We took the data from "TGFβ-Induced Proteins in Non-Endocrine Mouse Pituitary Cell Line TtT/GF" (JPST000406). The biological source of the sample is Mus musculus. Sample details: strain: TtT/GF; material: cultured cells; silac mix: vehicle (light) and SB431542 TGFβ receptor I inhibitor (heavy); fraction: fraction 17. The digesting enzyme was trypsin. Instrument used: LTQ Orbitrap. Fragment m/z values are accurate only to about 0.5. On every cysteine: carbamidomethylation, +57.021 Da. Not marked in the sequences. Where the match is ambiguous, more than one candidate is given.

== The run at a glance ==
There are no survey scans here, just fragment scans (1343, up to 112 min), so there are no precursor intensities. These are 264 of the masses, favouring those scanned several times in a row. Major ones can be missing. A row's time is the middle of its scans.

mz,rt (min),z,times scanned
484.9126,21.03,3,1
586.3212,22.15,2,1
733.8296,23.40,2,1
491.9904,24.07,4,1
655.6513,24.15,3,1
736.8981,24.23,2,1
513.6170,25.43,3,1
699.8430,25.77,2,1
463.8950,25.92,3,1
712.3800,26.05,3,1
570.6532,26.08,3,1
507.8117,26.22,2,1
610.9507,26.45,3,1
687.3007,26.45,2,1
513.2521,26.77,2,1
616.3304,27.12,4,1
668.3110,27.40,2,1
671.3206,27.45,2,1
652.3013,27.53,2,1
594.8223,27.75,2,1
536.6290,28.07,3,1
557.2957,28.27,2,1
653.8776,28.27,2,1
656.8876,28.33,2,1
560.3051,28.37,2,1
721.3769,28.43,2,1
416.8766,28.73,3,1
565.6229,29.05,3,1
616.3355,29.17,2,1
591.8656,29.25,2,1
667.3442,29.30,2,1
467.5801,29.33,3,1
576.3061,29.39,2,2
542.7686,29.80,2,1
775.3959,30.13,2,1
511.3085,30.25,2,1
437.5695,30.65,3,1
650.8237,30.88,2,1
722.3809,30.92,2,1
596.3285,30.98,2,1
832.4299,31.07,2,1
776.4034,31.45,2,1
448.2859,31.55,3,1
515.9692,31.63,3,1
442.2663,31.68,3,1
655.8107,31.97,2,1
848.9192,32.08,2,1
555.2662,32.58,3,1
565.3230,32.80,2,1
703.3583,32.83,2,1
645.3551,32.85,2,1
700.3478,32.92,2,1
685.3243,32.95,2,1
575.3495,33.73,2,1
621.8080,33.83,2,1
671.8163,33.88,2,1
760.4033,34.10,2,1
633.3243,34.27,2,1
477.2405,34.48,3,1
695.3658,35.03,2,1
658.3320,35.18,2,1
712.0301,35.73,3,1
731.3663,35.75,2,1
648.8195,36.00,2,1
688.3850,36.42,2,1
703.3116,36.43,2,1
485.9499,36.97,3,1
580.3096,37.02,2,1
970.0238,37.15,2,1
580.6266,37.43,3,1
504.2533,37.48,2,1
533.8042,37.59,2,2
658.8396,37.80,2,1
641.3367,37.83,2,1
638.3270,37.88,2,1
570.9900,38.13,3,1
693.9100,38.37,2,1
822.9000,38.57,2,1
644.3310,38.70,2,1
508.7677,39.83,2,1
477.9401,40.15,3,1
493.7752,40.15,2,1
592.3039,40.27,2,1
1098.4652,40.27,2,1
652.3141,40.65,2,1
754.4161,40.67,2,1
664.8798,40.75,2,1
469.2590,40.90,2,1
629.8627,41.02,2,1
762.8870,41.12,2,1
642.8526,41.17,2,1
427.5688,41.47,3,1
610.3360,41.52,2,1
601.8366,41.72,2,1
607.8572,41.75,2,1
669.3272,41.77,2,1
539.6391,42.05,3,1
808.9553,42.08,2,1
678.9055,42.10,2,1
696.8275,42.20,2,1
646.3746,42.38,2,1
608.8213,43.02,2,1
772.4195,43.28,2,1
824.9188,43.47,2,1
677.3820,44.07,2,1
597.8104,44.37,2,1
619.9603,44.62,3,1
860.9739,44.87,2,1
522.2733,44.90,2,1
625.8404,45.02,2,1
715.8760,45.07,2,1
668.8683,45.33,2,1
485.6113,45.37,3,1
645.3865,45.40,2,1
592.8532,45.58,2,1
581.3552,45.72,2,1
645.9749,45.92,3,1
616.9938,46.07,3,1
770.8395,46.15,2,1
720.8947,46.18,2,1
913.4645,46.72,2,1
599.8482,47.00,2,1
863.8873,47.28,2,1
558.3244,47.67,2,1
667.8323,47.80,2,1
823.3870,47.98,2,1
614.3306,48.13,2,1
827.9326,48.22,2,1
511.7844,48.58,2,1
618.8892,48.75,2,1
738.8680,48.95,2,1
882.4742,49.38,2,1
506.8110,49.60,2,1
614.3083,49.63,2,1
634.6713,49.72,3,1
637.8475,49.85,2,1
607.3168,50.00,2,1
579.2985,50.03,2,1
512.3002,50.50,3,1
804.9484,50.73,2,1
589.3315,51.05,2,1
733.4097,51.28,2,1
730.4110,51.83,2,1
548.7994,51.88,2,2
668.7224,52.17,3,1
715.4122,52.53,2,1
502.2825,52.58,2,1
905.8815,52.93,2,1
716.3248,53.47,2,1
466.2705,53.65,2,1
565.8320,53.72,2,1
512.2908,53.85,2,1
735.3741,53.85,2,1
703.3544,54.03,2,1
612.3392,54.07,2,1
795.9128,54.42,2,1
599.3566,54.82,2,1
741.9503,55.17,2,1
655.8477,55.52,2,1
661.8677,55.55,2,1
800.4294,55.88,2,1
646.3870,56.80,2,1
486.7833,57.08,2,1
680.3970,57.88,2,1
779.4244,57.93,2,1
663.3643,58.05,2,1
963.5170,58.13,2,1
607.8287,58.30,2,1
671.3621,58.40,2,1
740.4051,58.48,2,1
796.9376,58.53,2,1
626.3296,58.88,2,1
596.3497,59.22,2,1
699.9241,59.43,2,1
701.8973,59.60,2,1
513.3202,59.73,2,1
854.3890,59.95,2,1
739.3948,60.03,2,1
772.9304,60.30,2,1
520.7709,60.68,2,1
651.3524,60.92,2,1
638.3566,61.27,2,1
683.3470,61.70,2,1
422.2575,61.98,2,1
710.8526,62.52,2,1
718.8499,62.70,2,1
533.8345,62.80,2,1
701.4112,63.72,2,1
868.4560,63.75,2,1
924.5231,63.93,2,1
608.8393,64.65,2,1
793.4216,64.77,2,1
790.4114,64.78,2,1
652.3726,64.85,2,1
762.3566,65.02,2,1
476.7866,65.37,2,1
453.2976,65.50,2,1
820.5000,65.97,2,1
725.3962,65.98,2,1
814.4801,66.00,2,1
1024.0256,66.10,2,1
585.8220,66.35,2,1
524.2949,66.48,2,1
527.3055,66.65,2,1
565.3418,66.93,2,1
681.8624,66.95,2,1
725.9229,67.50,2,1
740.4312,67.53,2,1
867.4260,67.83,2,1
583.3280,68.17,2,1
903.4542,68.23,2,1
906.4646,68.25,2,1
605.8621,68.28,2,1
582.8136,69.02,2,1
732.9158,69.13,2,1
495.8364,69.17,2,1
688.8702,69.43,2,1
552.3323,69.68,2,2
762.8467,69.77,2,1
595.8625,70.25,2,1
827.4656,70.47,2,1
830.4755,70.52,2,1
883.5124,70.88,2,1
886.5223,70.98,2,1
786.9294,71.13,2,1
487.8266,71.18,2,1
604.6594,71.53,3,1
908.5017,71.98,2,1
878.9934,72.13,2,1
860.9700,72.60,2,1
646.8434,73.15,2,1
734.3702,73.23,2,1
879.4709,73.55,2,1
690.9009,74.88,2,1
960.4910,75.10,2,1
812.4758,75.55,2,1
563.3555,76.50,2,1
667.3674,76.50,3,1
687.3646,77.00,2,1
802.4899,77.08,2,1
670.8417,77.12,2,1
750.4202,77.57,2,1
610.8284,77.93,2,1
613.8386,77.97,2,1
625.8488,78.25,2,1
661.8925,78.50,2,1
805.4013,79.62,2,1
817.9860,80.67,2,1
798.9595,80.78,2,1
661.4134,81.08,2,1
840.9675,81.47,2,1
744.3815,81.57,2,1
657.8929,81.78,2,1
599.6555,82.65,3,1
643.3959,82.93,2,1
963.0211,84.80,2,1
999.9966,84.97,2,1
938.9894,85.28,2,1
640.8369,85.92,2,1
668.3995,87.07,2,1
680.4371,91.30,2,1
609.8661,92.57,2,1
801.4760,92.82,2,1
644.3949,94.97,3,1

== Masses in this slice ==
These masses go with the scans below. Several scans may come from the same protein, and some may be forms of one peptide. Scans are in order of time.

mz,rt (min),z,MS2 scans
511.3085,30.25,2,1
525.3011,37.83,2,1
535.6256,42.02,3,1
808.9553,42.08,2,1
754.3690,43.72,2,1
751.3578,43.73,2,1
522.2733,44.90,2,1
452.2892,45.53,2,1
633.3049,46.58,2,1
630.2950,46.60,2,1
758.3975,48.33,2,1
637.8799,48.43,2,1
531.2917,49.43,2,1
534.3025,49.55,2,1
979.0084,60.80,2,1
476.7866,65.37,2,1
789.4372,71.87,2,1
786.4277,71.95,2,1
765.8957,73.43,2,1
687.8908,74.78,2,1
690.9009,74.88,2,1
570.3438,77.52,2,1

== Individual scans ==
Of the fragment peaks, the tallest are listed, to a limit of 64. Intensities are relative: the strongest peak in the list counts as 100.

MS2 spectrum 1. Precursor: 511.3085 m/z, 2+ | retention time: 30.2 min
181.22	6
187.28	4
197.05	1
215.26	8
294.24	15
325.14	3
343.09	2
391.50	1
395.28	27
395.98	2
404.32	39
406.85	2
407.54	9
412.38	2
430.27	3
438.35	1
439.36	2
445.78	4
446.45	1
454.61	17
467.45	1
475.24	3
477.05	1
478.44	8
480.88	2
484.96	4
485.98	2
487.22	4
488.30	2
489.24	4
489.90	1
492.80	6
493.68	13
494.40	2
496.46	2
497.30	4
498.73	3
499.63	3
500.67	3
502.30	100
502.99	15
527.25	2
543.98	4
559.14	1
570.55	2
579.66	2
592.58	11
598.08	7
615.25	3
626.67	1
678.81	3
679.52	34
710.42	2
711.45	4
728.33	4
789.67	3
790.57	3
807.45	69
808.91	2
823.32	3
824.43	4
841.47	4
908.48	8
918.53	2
Top candidate: ITQSNAILR(+6.02)
Reliability: 99%
Source protein: Glutathione S-transferase Mu 7 (Gstm7, Q80W21) (or a close relative)
Peak labels:
precursor-H2O++	502.30
y7	807.45
y7++	404.32
y6	679.52
y7-H2O++	395.28
y8++	454.61
y2	294.24
y5	592.58
y3	407.54
b2	215.26
y4	478.44
y8	908.48
y1	181.22
b8	841.47
b7	728.33
b7-NH3	711.45
a2	187.28
b8-NH3	824.43
b4	430.27
b6	615.25
b3-H2O	325.14
b4-H2O	412.38

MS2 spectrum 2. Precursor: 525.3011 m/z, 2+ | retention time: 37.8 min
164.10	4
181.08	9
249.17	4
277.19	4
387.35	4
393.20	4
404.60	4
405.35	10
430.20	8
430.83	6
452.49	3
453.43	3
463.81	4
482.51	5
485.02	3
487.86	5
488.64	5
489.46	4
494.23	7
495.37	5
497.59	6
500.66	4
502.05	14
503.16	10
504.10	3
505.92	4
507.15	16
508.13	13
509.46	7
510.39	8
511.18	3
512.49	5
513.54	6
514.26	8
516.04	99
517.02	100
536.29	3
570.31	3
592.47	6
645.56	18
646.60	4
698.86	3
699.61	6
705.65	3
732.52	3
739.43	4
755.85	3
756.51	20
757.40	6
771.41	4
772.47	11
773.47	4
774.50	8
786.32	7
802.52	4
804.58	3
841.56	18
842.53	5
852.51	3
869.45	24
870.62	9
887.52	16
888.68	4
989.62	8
Top candidate: R(+6.02)LEMYGIR(+6.02)
Reliability: 99%
Source protein: FERM, ARHGEF and pleckstrin domain-containing protein 1 (Farp1, F8VPU2)
Peak labels:
precursor-H2O++	516.04
b7	869.45
b6	756.51
y5	645.56
a7	841.56
y7	887.52
b3	405.35
b7 isotope	870.62
y1	181.08
y6	774.50
y4	514.26
b5	699.61
y5 isotope	646.60
y2-NH3	277.19
y7 isotope	888.68
b6-NH3	739.43
y1-NH3	164.10
b3-H2O	387.35
b4	536.29
b7-NH3	852.51

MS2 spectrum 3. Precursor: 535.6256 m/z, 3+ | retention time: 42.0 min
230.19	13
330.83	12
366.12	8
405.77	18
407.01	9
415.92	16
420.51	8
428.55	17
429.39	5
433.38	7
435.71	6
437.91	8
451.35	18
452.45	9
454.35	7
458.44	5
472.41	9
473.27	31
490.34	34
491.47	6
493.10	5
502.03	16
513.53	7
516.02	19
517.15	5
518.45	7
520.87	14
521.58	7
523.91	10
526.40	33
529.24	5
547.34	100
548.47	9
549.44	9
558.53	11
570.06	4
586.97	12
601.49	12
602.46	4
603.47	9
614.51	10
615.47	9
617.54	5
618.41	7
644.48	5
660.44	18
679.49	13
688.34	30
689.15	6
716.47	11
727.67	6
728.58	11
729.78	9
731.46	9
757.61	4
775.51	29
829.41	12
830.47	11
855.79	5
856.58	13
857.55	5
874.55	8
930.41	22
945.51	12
Top candidate: TKPYIQVDIGGGQTK
Reliability: 99%
Source protein: Endoplasmic reticulum chaperone BiP (Hspa5, P20029)
Peak labels:
y6	547.34
y5 or b4	490.34
y13++	688.34
y8	775.51
y7	660.44
y10++ or y14+++	502.03
b7++	415.92
b9-H2O++	520.87
b2	230.19
b13++ or y13-H2O++	679.49
b11++	586.97
b8	945.51
y7++	330.83
y11++ or b10++	558.53
b4-H2O or y5-H2O	472.41
y6 isotope	548.47
b6	731.46
b5	603.47
y9++	437.91
y9	874.55
y4	433.38

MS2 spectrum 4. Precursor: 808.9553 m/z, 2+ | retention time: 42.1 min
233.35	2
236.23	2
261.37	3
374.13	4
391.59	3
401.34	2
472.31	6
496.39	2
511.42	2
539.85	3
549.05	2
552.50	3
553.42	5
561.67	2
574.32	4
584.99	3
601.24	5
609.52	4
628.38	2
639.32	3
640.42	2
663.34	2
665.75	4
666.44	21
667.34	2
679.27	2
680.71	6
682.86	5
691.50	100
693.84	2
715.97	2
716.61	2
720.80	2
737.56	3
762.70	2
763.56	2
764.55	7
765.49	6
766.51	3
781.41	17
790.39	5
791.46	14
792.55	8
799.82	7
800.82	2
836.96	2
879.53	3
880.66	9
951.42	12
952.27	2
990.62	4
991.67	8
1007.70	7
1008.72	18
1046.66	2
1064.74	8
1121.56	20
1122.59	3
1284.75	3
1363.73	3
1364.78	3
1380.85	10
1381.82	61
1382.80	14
Top candidate: TK(+6.02)PYIQVDIGGGQTK(+6.02)
Reliability: 99%
Source protein: Endoplasmic reticulum chaperone BiP (Hspa5, P20029)
Peak labels:
y13++	691.50
y13	1381.82
y7	666.44
y11 or b10	1121.56
y10	1008.72
y8	781.41
y13 isotope	1382.80
b8	951.42
y9	880.66
y10-NH3	991.67
b9	1064.74
y8-NH3	764.55
y6	553.42
y10-H2O	990.62
b5	609.52
y12	1284.75
y13-NH3	1364.78
b6	737.56
y7 isotope	667.34
b8 isotope	952.27
b9-H2O	1046.66

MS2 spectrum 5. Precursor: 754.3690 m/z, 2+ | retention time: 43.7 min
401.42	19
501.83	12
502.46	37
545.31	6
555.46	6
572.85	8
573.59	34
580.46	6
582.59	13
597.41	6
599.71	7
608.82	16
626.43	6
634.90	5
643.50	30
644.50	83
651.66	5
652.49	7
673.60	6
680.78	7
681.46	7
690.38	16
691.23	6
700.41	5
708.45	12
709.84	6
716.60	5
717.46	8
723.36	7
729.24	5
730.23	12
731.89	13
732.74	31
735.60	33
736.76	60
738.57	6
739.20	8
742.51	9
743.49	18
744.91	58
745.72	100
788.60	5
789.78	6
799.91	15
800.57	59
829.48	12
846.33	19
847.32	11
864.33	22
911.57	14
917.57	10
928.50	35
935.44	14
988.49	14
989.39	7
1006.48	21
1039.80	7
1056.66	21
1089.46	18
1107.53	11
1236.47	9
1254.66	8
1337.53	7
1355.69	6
Top candidate: FGSCQQGVAATFTK(+6.02)
Reliability: 99%
Source protein: Integrin alpha-6 (Itga6, Q61739)
Peak labels:
precursor-H2O++	745.72
y6	644.50
y8	800.57
y4	502.46
y9	928.50
y5	573.59
b8	864.33
b10	1006.48
y10	1056.66
b8-H2O	846.33
y3	401.42
b11-H2O	1089.46
y7	743.49
y11++	608.82
b6-H2O	690.38
y9-NH3	911.57
b9	935.44
b10-H2O	988.49
b6	708.45
b11	1107.53
b8-H2O isotope	847.32
b9-H2O	917.57
b12	1254.66
b13-H2O	1337.53
y12++	652.49
b13	1355.69
b5	580.46
y6-H2O	626.43
y5-H2O	555.46

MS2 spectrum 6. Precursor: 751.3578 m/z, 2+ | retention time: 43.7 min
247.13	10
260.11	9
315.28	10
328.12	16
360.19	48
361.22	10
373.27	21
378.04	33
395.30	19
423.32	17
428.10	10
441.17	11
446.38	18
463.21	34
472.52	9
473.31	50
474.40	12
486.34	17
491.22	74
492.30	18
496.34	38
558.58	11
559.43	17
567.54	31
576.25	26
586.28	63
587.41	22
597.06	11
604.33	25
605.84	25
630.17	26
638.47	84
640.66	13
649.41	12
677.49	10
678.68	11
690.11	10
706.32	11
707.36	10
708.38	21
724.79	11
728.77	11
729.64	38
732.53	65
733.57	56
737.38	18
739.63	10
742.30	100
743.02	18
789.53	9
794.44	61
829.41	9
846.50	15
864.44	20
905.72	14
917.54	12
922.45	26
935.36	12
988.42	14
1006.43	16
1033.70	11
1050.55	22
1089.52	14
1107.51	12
Relative to scan 5, this peptide measures about 6.02 Da lighter. Shared peaks include that scan's b6, b8, b9, b10 and b11. Shifted by that mass: scan 5's y3 to 395.30, y4 to 496.34, y5 to 567.54, y6 to 638.47, y7 to 737.38.
Top candidate: FGSCQQGVAATFTK
Reliability: 99%
Source protein: Integrin alpha-6 (Itga6, Q61739)
Peak labels:
precursor-H2O++	742.30
y6	638.47
y8	794.44
y4	496.34
y5	567.54
y9	922.45
y11++	605.84
y10	1050.55
b6	708.38
b8	864.44
y3	395.30
y7	737.38
b10	1006.43
b8-H2O	846.50
b11-H2O	1089.52
b10-H2O	988.42
y12++	649.41
b11	1107.51
b9-H2O	917.54
b9	935.36

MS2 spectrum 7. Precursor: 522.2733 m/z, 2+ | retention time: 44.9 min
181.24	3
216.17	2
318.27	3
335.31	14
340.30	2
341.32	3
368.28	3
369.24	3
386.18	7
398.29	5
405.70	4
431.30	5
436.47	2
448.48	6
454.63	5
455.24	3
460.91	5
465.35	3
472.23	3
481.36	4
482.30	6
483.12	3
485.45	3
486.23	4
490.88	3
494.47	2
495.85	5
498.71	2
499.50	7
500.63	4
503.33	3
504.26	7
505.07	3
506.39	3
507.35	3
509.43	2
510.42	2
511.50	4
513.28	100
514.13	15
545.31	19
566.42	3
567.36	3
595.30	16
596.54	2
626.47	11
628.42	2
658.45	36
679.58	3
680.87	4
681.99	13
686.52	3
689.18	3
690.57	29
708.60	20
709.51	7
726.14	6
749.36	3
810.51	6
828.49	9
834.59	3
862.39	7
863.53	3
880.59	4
Top candidate: TNGILFCGR(+6.02)
Reliability: 99%
Source protein: Serpin B6 (Serpinb6, Q60854)
Peak labels:
precursor-H2O++	513.28
y5	658.45
y4	545.31
y7	828.49
b5	499.50
b5-NH3	482.30
y3	398.29
b5-H2O	481.36
y1	181.24
b4-H2O	368.28
b2	216.17
b6-H2O	628.42

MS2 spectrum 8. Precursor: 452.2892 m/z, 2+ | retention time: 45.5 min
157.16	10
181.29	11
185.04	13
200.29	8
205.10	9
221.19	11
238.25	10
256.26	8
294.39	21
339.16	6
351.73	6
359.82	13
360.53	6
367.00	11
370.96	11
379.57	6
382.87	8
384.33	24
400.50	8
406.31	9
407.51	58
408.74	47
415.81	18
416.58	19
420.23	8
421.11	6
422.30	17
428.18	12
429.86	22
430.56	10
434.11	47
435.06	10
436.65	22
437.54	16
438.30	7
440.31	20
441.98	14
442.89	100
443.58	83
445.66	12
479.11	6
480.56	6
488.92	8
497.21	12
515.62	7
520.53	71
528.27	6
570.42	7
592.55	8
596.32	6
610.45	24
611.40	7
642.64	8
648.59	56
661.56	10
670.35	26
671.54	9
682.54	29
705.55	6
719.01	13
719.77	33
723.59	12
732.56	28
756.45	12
Top candidate: SPAQILLR(+6.02)
Reliability: 95%
Source protein: Aldo-keto reductase family 1 member A1 (Akr1a1, Q9JII6) (or a close relative)
Peak labels:
precursor-H2O++	442.89
y4	520.53
y3	407.51
y5	648.59
y6	719.77
b4	384.33
b6	610.45
y2	294.39
b7	723.59
y1	181.29
a2	157.16
b3-H2O	238.25
b6-H2O	592.55
b3	256.26
b6 isotope	611.40
b7-H2O	705.55
y6++	360.53

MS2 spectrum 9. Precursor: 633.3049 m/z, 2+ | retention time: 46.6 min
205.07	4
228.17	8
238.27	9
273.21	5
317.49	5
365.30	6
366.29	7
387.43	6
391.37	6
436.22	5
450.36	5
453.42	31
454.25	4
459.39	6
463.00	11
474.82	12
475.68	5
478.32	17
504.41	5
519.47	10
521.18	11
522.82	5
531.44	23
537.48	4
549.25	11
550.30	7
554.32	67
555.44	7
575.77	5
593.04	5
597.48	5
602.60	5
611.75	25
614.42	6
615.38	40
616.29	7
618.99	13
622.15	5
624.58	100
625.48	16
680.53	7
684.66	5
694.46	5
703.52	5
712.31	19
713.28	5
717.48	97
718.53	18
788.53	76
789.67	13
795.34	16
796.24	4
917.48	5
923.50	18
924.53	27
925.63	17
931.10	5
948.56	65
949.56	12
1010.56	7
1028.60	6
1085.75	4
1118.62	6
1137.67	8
Top candidate: FGLCAYTSQGR(+6.02)
Reliability: 99%
Source protein: Valine--tRNA ligase (Vars1, Q9Z1Q9)
Peak labels:
precursor-H2O++	624.58
y6	717.48
y7	788.53
y5	554.32
y8	948.56
y4	453.42
y9++ or b5-H2O	531.44
b6	712.31
y6 isotope	718.53
b4	478.32
y7 isotope	789.67
y8++	474.82
y8 isotope	949.56
b5	549.25
y2	238.27
b9-H2O	1010.56
y5 isotope	555.44
y3	366.29
b9	1028.60
y10	1118.62
b6 isotope	713.28
a4	450.36
b6-H2O	694.46
b2	205.07
y4 isotope	454.25

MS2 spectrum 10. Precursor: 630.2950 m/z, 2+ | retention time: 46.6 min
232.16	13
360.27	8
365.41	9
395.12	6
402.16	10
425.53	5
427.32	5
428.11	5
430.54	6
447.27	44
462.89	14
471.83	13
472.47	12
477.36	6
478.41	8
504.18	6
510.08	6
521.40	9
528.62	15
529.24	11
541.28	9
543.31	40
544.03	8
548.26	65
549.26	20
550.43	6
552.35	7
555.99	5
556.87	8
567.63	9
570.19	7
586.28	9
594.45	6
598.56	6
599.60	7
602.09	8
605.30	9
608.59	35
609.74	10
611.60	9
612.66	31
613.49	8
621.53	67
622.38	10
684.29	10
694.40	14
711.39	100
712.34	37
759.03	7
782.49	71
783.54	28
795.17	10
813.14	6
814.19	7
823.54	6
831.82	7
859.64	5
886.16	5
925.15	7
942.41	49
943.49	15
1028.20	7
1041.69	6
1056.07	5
Relative to scan 9, this peptide measures about 6.02 Da lighter. Shifted by that mass: that scan's y2 to 232.16, y3 to 360.27, y4 to 447.27, y5 to 548.26, y6 to 711.39.
Top candidate: FGLCAYTSQGR
Reliability: 99%
Source protein: Valine--tRNA ligase (Vars1, Q9Z1Q9)
Peak labels:
y6	711.39
y7	782.49
precursor-H2O++	621.53
y5	548.26
y8	942.41
y4	447.27
y7 isotope	783.54
y8 isotope	943.49
b6-H2O or y6-NH3	694.40
y8-H2O++	462.89
y2	232.16
y8++	471.83
a6	684.29
y10++	556.87
y3	360.27

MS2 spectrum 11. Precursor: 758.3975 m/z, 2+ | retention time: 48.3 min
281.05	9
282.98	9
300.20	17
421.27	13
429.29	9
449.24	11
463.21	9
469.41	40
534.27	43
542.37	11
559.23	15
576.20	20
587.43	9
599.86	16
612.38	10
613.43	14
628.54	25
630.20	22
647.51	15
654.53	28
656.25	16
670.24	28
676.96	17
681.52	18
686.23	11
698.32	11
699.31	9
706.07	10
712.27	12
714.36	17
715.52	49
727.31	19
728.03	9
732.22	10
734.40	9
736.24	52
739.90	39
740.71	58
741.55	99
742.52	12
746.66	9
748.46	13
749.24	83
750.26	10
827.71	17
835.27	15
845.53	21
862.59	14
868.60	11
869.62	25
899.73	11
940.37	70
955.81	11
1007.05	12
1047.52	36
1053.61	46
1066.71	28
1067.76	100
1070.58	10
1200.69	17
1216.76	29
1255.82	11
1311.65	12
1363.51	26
Top candidate: NNAYLAQSPQLYK(+6.02)
Reliability: 99%
Source protein: Aspartate--tRNA ligase, cytoplasmic (Dars1, Q922B2)
Peak labels:
y6	741.55
precursor-H2O++	749.24
y8	940.37
y9	1053.61
y10	1216.76
y5	654.53
y7	869.62
b8-NH3	845.53
b5	576.20
b11	1200.69
b3	300.20
b5-NH3	559.23
b6	647.51
b8	862.59
y6 isotope	742.52
b10-NH3	1070.58
b4	463.21
y3	429.29

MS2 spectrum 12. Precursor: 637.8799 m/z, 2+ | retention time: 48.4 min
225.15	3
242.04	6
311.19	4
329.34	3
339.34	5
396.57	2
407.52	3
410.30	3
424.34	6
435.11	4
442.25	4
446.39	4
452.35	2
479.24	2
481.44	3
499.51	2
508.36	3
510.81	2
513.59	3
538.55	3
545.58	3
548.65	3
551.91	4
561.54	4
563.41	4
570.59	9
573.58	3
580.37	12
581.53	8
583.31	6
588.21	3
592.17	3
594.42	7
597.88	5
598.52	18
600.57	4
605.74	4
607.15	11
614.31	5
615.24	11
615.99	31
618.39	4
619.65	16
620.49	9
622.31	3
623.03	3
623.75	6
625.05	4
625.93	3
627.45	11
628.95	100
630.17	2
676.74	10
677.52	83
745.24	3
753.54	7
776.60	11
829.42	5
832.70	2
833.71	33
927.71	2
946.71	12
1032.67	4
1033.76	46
Top candidate: LQSLGVPVAAASR(+6.02)
Reliability: 99%
Source protein: Magnesium-dependent phosphatase 1 (Mdp1, Q9D967)
Peak labels:
precursor-H2O++	628.95
y7	677.52
y11	1033.76
y9	833.71
b6	598.52
y10	946.71
y6	580.37
y8	776.60
b4-H2O	424.34
y3	339.34
b3-H2O	311.19
y6-NH3	563.41
b2-NH3	225.15
b3	329.34
y4	410.30
b5	499.51

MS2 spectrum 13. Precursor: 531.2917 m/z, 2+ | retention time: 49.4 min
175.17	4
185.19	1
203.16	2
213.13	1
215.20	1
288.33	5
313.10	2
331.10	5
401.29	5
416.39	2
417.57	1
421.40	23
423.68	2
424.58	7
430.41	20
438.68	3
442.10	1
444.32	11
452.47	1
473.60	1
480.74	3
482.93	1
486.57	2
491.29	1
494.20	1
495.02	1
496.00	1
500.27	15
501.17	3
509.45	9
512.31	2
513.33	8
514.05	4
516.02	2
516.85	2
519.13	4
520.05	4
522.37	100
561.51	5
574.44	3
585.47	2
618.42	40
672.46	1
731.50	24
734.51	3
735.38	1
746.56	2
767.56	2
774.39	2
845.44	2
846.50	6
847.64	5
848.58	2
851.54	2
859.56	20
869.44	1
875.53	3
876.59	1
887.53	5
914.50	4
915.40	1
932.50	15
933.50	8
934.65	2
Top candidate: TTQIGCLLR
Reliability: 99%
Source protein: AP-2 complex subunit alpha-2 (Ap2a2, P17427)
Peak labels:
precursor-H2O++	522.37
y5	618.42
y6	731.50
y7	859.56
y7++	430.41
b4	444.32
y4	561.51
y2	288.33
y3	401.29
b3	331.10
b8	887.53
b7	774.39
a4	416.39

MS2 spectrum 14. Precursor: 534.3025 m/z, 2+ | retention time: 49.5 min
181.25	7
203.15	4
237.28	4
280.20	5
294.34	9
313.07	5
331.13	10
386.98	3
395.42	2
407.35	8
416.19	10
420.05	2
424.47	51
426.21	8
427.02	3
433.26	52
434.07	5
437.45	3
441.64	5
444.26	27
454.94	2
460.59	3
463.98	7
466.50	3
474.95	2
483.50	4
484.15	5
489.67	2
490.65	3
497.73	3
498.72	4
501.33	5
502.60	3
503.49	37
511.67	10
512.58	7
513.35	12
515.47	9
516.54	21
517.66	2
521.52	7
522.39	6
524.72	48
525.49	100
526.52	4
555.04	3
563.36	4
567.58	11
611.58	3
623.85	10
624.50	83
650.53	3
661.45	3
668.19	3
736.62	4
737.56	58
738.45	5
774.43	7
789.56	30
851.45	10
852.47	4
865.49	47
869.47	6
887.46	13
Relative to scan 13, the neutral mass is about 6.02 Da heavier. Shared peaks include that scan's b3, b4, b7 and b8. Shifted by that mass: that scan's y2 to 294.34, y3 to 407.35, y4 to 567.58, y5 to 624.50, y6 to 737.56.
Top candidate: TTQIGCLLR(+6.02)
Reliability: 99%
Source protein: AP-2 complex subunit alpha-2 (Ap2a2, P17427)
Peak labels:
precursor-H2O++	525.49
y5	624.50
y6	737.56
y7++	433.26
y7	865.49
b4	444.26
b8	887.46
y4	567.58
b3	331.13
y2	294.34
b4-H2O	426.21
y3	407.35
b7	774.43
y1	181.25
b8-H2O	869.47
y6 isotope	738.45
b5	501.33
b2	203.15
b4-H2O isotope	427.02
b6	661.45

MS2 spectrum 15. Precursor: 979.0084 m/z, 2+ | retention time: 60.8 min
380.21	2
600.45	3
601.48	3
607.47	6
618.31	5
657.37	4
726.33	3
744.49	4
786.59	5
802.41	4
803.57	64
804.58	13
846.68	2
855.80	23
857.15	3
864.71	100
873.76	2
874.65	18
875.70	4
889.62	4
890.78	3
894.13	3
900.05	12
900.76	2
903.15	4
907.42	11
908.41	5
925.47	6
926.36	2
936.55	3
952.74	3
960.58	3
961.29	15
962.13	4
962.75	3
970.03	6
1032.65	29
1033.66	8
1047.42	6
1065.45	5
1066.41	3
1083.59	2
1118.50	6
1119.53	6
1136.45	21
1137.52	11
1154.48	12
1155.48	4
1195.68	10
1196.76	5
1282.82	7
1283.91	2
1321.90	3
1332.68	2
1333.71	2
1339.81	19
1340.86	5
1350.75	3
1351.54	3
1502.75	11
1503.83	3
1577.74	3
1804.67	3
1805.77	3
Top candidate: TGAPQYGSYGTAPVNLNIK(+6.02)
Reliability: 99%
Source protein: Pre-mRNA 3'-end-processing factor FIP1 (Fip1l1, Q9D824)
Peak labels:
y16++	864.71
y7	803.57
y10	1032.65
y16-H2O++	855.80
b12-H2O	1136.45
y13	1339.81
y8	874.65
y7 isotope	804.58
y17++	900.05
b12	1154.48
y14	1502.75
b9-H2O	907.42
y11	1195.68
y10 isotope	1033.66
y12	1282.82
y5	607.47
b9	925.47
precursor-H2O++	970.03
y7-NH3	786.59
y13 isotope	1340.86
b6	618.31
b11-H2O	1065.45
y11 isotope	1196.76
b12 isotope	1155.48
b7-H2O	657.37
y8 isotope	875.70
b8-H2O	744.49
y14 isotope	1503.83
y13-H2O	1321.90
b16	1577.74
b14	1350.75
b6-H2O	600.45
b9 isotope	926.36
y3	380.21
y12 isotope	1283.91
b14-H2O	1332.68
b11	1083.59

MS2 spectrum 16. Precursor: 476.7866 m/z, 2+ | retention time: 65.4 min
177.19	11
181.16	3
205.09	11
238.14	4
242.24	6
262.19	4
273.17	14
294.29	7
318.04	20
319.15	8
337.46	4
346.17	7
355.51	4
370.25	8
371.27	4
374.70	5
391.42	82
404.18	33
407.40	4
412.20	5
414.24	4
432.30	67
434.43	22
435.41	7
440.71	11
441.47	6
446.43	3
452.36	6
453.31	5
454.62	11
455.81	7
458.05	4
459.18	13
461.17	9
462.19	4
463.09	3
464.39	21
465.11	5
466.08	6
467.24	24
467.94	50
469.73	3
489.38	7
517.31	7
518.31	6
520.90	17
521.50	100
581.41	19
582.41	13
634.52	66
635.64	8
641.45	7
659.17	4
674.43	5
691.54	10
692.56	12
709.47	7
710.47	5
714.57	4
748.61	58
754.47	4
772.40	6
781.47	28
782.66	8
Top candidate: GFGGIGGILR(+6.02)
Reliability: 99%
Source protein: Eukaryotic peptide chain release factor subunit 1 (Etf1, Q8BWY3)
Peak labels:
y5	521.50
b5	432.30
y6	634.52
y8	748.61
precursor-H2O++	467.94
y4	464.39
y6++	318.04
b2	205.09
a2	177.19
y7	691.54
y6 isotope	635.64
b6	489.38
y2	294.29
b8-H2O	641.45
b9-H2O	754.47
y3	407.40
b5-H2O	414.24
b3	262.19
y1	181.16
y4-H2O	446.43

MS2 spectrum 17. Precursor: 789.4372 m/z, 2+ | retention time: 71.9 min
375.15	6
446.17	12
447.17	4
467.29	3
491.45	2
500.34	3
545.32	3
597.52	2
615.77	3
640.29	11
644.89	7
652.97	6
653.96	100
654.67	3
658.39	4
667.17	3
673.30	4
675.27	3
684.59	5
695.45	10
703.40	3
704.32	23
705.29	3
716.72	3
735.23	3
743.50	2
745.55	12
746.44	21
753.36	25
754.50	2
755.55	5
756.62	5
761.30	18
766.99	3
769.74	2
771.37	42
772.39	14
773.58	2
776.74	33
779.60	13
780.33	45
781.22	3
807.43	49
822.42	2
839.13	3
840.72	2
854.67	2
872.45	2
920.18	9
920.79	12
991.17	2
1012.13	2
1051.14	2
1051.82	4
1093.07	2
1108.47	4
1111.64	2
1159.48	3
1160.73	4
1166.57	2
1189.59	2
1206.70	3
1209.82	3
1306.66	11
Top candidate: GLTPTGMLPSGVLSGGK(+6.02)
Reliability: 99%
Source protein: Protein phosphatase 3 catalytic subunit alpha (Ppp3ca, P63328)
Peak labels:
y14++	653.96
y9	807.43
precursor-H2O++	780.33
b8	771.37
b8-H2O	753.36
y15++	704.32
y16++	761.30
b8 isotope	772.39
y10	920.79
b7-H2O	640.29
y14	1306.66
y15-H2O++	695.45
b7	658.39
y12	1108.47
y13	1209.82
y5	467.29
b13-H2O	1206.70
b12	1111.64
b8-H2O isotope	754.50

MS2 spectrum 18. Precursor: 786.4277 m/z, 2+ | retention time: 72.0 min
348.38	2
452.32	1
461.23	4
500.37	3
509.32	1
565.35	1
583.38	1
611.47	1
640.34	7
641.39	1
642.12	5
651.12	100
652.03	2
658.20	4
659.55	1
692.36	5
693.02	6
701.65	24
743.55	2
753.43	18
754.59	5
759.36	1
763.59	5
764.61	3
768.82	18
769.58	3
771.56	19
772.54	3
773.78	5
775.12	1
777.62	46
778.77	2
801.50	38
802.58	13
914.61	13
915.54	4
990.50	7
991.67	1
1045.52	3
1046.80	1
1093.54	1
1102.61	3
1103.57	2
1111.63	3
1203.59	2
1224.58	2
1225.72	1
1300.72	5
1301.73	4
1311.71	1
Relative to scan 17, the neutral mass is about 6.02 Da lighter. The peaks in common include scan 17's b7, b8 and b12. Moved by the same mass: scan 17's y5 to 461.23, y9 to 801.50, y10 to 914.61, y12 to 1102.61, y14 to 1300.72.
Top candidate: GLTPTGMLPSGVLSGGK
Reliability: 99%
Source protein: Protein phosphatase 3 catalytic subunit alpha (Ppp3ca, P63328)
Peak labels:
y14++	651.12
precursor-H2O++	777.62
y9	801.50
y15++	701.65
b8	771.56
b8-H2O	753.43
y10	914.61
y9 isotope	802.58
b7-H2O	640.34
y14	1300.72
y15-H2O++	692.36
b8-H2O isotope	754.59
y10 isotope	915.54
y14 isotope	1301.73
b7	658.20
y5	461.23
y11	1045.52
y12	1102.61
b12	1111.63
b8 isotope	772.54
y4	348.38
y12 isotope	1103.57
b7-H2O isotope	641.39

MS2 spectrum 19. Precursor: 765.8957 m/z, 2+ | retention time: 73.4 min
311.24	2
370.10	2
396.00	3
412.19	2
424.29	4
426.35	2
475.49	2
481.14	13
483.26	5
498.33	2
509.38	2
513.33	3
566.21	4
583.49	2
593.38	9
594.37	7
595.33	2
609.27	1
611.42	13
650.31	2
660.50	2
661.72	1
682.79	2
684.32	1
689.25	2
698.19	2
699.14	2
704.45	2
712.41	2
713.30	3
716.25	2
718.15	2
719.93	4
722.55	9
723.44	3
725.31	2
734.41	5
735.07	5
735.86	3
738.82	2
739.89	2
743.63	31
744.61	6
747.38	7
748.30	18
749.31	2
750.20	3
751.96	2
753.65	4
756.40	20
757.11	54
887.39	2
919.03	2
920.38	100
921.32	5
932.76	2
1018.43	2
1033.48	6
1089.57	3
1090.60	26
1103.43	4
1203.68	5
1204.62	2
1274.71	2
Top candidate: QGAALGIPYFTACR(+6.02)
Reliability: 98%
Source protein: Quinone oxidoreductase (Cryz, P47199)
Peak labels:
y7	920.38
precursor-H2O++	757.11
y9	1090.60
b6-NH3	481.14
b7	611.42
b7-H2O	593.38
y8	1033.48
y10	1203.68
y7 isotope	921.32
b5-NH3	424.29
y4	513.33
b4-NH3	311.24
y11	1274.71
y5	660.50
b6	498.33
y10 isotope	1204.62

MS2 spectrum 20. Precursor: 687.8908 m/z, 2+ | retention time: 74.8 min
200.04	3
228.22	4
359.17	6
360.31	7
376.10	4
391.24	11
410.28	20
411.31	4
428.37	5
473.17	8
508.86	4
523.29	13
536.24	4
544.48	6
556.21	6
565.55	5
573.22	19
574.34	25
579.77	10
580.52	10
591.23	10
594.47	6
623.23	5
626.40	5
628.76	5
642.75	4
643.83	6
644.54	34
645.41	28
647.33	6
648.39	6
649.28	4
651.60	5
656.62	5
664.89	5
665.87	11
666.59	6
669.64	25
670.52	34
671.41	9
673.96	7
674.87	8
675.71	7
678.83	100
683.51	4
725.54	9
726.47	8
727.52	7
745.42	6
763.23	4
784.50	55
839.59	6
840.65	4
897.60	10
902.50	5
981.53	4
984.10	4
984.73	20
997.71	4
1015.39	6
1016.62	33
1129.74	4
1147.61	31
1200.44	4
Top candidate: NIYSLTPLLGQR
Reliability: 99%
Source protein: Epoxide hydrolase 1 (Ephx1, Q9D379)
Peak labels:
precursor-H2O++	678.83
y7	784.50
y10	1147.61
b5-NH3	574.34
y9	984.73
b5-H2O	573.22
b3	391.24
y8	897.60
b5	591.23
y4	473.17
y3	360.31
b8	902.50
y6	683.51
b2	228.22
y10-H2O	1129.74
b9-H2O	997.71
a2	200.04

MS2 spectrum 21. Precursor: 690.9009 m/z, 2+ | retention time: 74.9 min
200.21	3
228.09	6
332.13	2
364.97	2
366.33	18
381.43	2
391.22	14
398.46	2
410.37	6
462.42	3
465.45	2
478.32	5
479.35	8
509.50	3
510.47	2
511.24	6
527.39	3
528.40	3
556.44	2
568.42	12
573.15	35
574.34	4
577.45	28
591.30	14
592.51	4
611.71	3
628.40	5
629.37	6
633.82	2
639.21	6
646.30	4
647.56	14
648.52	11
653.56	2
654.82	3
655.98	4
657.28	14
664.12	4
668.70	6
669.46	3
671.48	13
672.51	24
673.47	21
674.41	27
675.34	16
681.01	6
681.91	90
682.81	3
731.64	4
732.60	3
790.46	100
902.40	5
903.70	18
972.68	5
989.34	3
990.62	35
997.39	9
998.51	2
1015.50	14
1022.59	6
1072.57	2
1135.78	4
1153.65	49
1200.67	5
Relative to scan 20, this peptide measures about 6.02 Da heavier. The peaks in common include that scan's b2, b3, b5 and b8. Moved by the same mass: scan 20's y3 to 366.33, y4 to 479.35, y7 to 790.46, y8 to 903.70, y9 to 990.62.
Top candidate: NIYSLTPLLGQR(+6.02)
Reliability: 99%
Source protein: Epoxide hydrolase 1 (Ephx1, Q9D379)
Peak labels:
y7	790.46
precursor-H2O++	681.91
y10	1153.65
y9	990.62
y10++	577.45
b6-H2O	674.41
y6-NH3	672.51
y3	366.33
y8	903.70
b3	391.22
b5	591.30
b9	1015.50
y6-H2O	671.48
y10-H2O++	568.42
y4	479.35
b2	228.09
y9-H2O	972.68
b4	478.32
b8	902.40
b11	1200.67
a2	200.21
b10	1072.57

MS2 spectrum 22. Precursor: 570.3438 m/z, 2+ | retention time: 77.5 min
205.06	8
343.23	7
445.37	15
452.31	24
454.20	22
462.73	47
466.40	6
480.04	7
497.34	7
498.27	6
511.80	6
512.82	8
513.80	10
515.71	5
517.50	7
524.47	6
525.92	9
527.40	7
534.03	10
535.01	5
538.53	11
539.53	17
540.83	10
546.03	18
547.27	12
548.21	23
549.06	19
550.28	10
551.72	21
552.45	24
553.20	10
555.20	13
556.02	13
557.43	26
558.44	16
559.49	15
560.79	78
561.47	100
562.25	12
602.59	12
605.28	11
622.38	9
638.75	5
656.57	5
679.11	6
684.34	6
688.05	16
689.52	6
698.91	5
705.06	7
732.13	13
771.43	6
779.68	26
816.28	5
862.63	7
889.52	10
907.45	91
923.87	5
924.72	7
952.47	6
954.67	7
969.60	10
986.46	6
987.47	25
Top candidate: TMQTLLSLVK(+6.02)
Reliability: 50%
Source protein: Hypoxanthine-guanine phosphoribosyltransferase (Hprt1, P00493), if the peptide is right
Peak labels:
precursor-H2O++	561.47
y8	907.45
y7	779.68
b9	987.47
y4	452.31
y8++	454.20
b9-H2O	969.60
y8-H2O	889.52
a2	205.06
b3-H2O	343.23

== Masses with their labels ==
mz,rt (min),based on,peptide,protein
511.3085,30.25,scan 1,ITQSNAILR(+6.02),Gstm7 (or a close relative)
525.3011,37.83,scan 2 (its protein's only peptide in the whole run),R(+6.02)LEMYGIR(+6.02),Farp1 (rests on one peptide)
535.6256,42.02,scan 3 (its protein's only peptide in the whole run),TKPYIQVDIGGGQTK,Hspa5 (rests on one peptide)
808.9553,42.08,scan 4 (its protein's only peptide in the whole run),TK(+6.02)PYIQVDIGGGQTK(+6.02),Hspa5 (rests on one peptide)
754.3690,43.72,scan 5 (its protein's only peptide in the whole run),FGSCQQGVAATFTK(+6.02),Itga6 (rests on one peptide)
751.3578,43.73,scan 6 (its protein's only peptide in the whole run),FGSCQQGVAATFTK,Itga6 (rests on one peptide)
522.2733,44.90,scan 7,TNGILFCGR(+6.02),Serpinb6
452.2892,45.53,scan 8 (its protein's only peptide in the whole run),SPAQILLR(+6.02),Akr1a1 (or a close relative) (rests on one peptide)
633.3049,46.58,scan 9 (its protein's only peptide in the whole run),FGLCAYTSQGR(+6.02),Vars1 (rests on one peptide)
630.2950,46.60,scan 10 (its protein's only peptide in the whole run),FGLCAYTSQGR,Vars1 (rests on one peptide)
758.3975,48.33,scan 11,NNAYLAQSPQLYK(+6.02),Dars1
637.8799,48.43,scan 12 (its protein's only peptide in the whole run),LQSLGVPVAAASR(+6.02),Mdp1 (rests on one peptide)
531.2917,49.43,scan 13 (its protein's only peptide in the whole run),TTQIGCLLR,Ap2a2 (rests on one peptide)
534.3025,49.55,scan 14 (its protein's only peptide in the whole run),TTQIGCLLR(+6.02),Ap2a2 (rests on one peptide)
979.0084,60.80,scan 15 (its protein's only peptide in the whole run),TGAPQYGSYGTAPVNLNIK(+6.02),Fip1l1 (rests on one peptide)
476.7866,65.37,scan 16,GFGGIGGILR(+6.02),Etf1
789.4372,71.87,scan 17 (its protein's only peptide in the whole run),GLTPTGMLPSGVLSGGK(+6.02),Ppp3ca (rests on one peptide)
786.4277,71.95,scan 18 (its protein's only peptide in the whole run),GLTPTGMLPSGVLSGGK,Ppp3ca (rests on one peptide)
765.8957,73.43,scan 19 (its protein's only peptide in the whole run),QGAALGIPYFTACR(+6.02),Cryz (rests on one peptide)
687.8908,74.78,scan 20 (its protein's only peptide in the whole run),NIYSLTPLLGQR,Ephx1 (rests on one peptide)
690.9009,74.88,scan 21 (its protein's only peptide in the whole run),NIYSLTPLLGQR(+6.02),Ephx1 (rests on one peptide)
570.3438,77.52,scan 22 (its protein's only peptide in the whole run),TMQTLLSLVK(+6.02) (only a guess),"Hprt1, if the peptide is right (rests on one peptide)"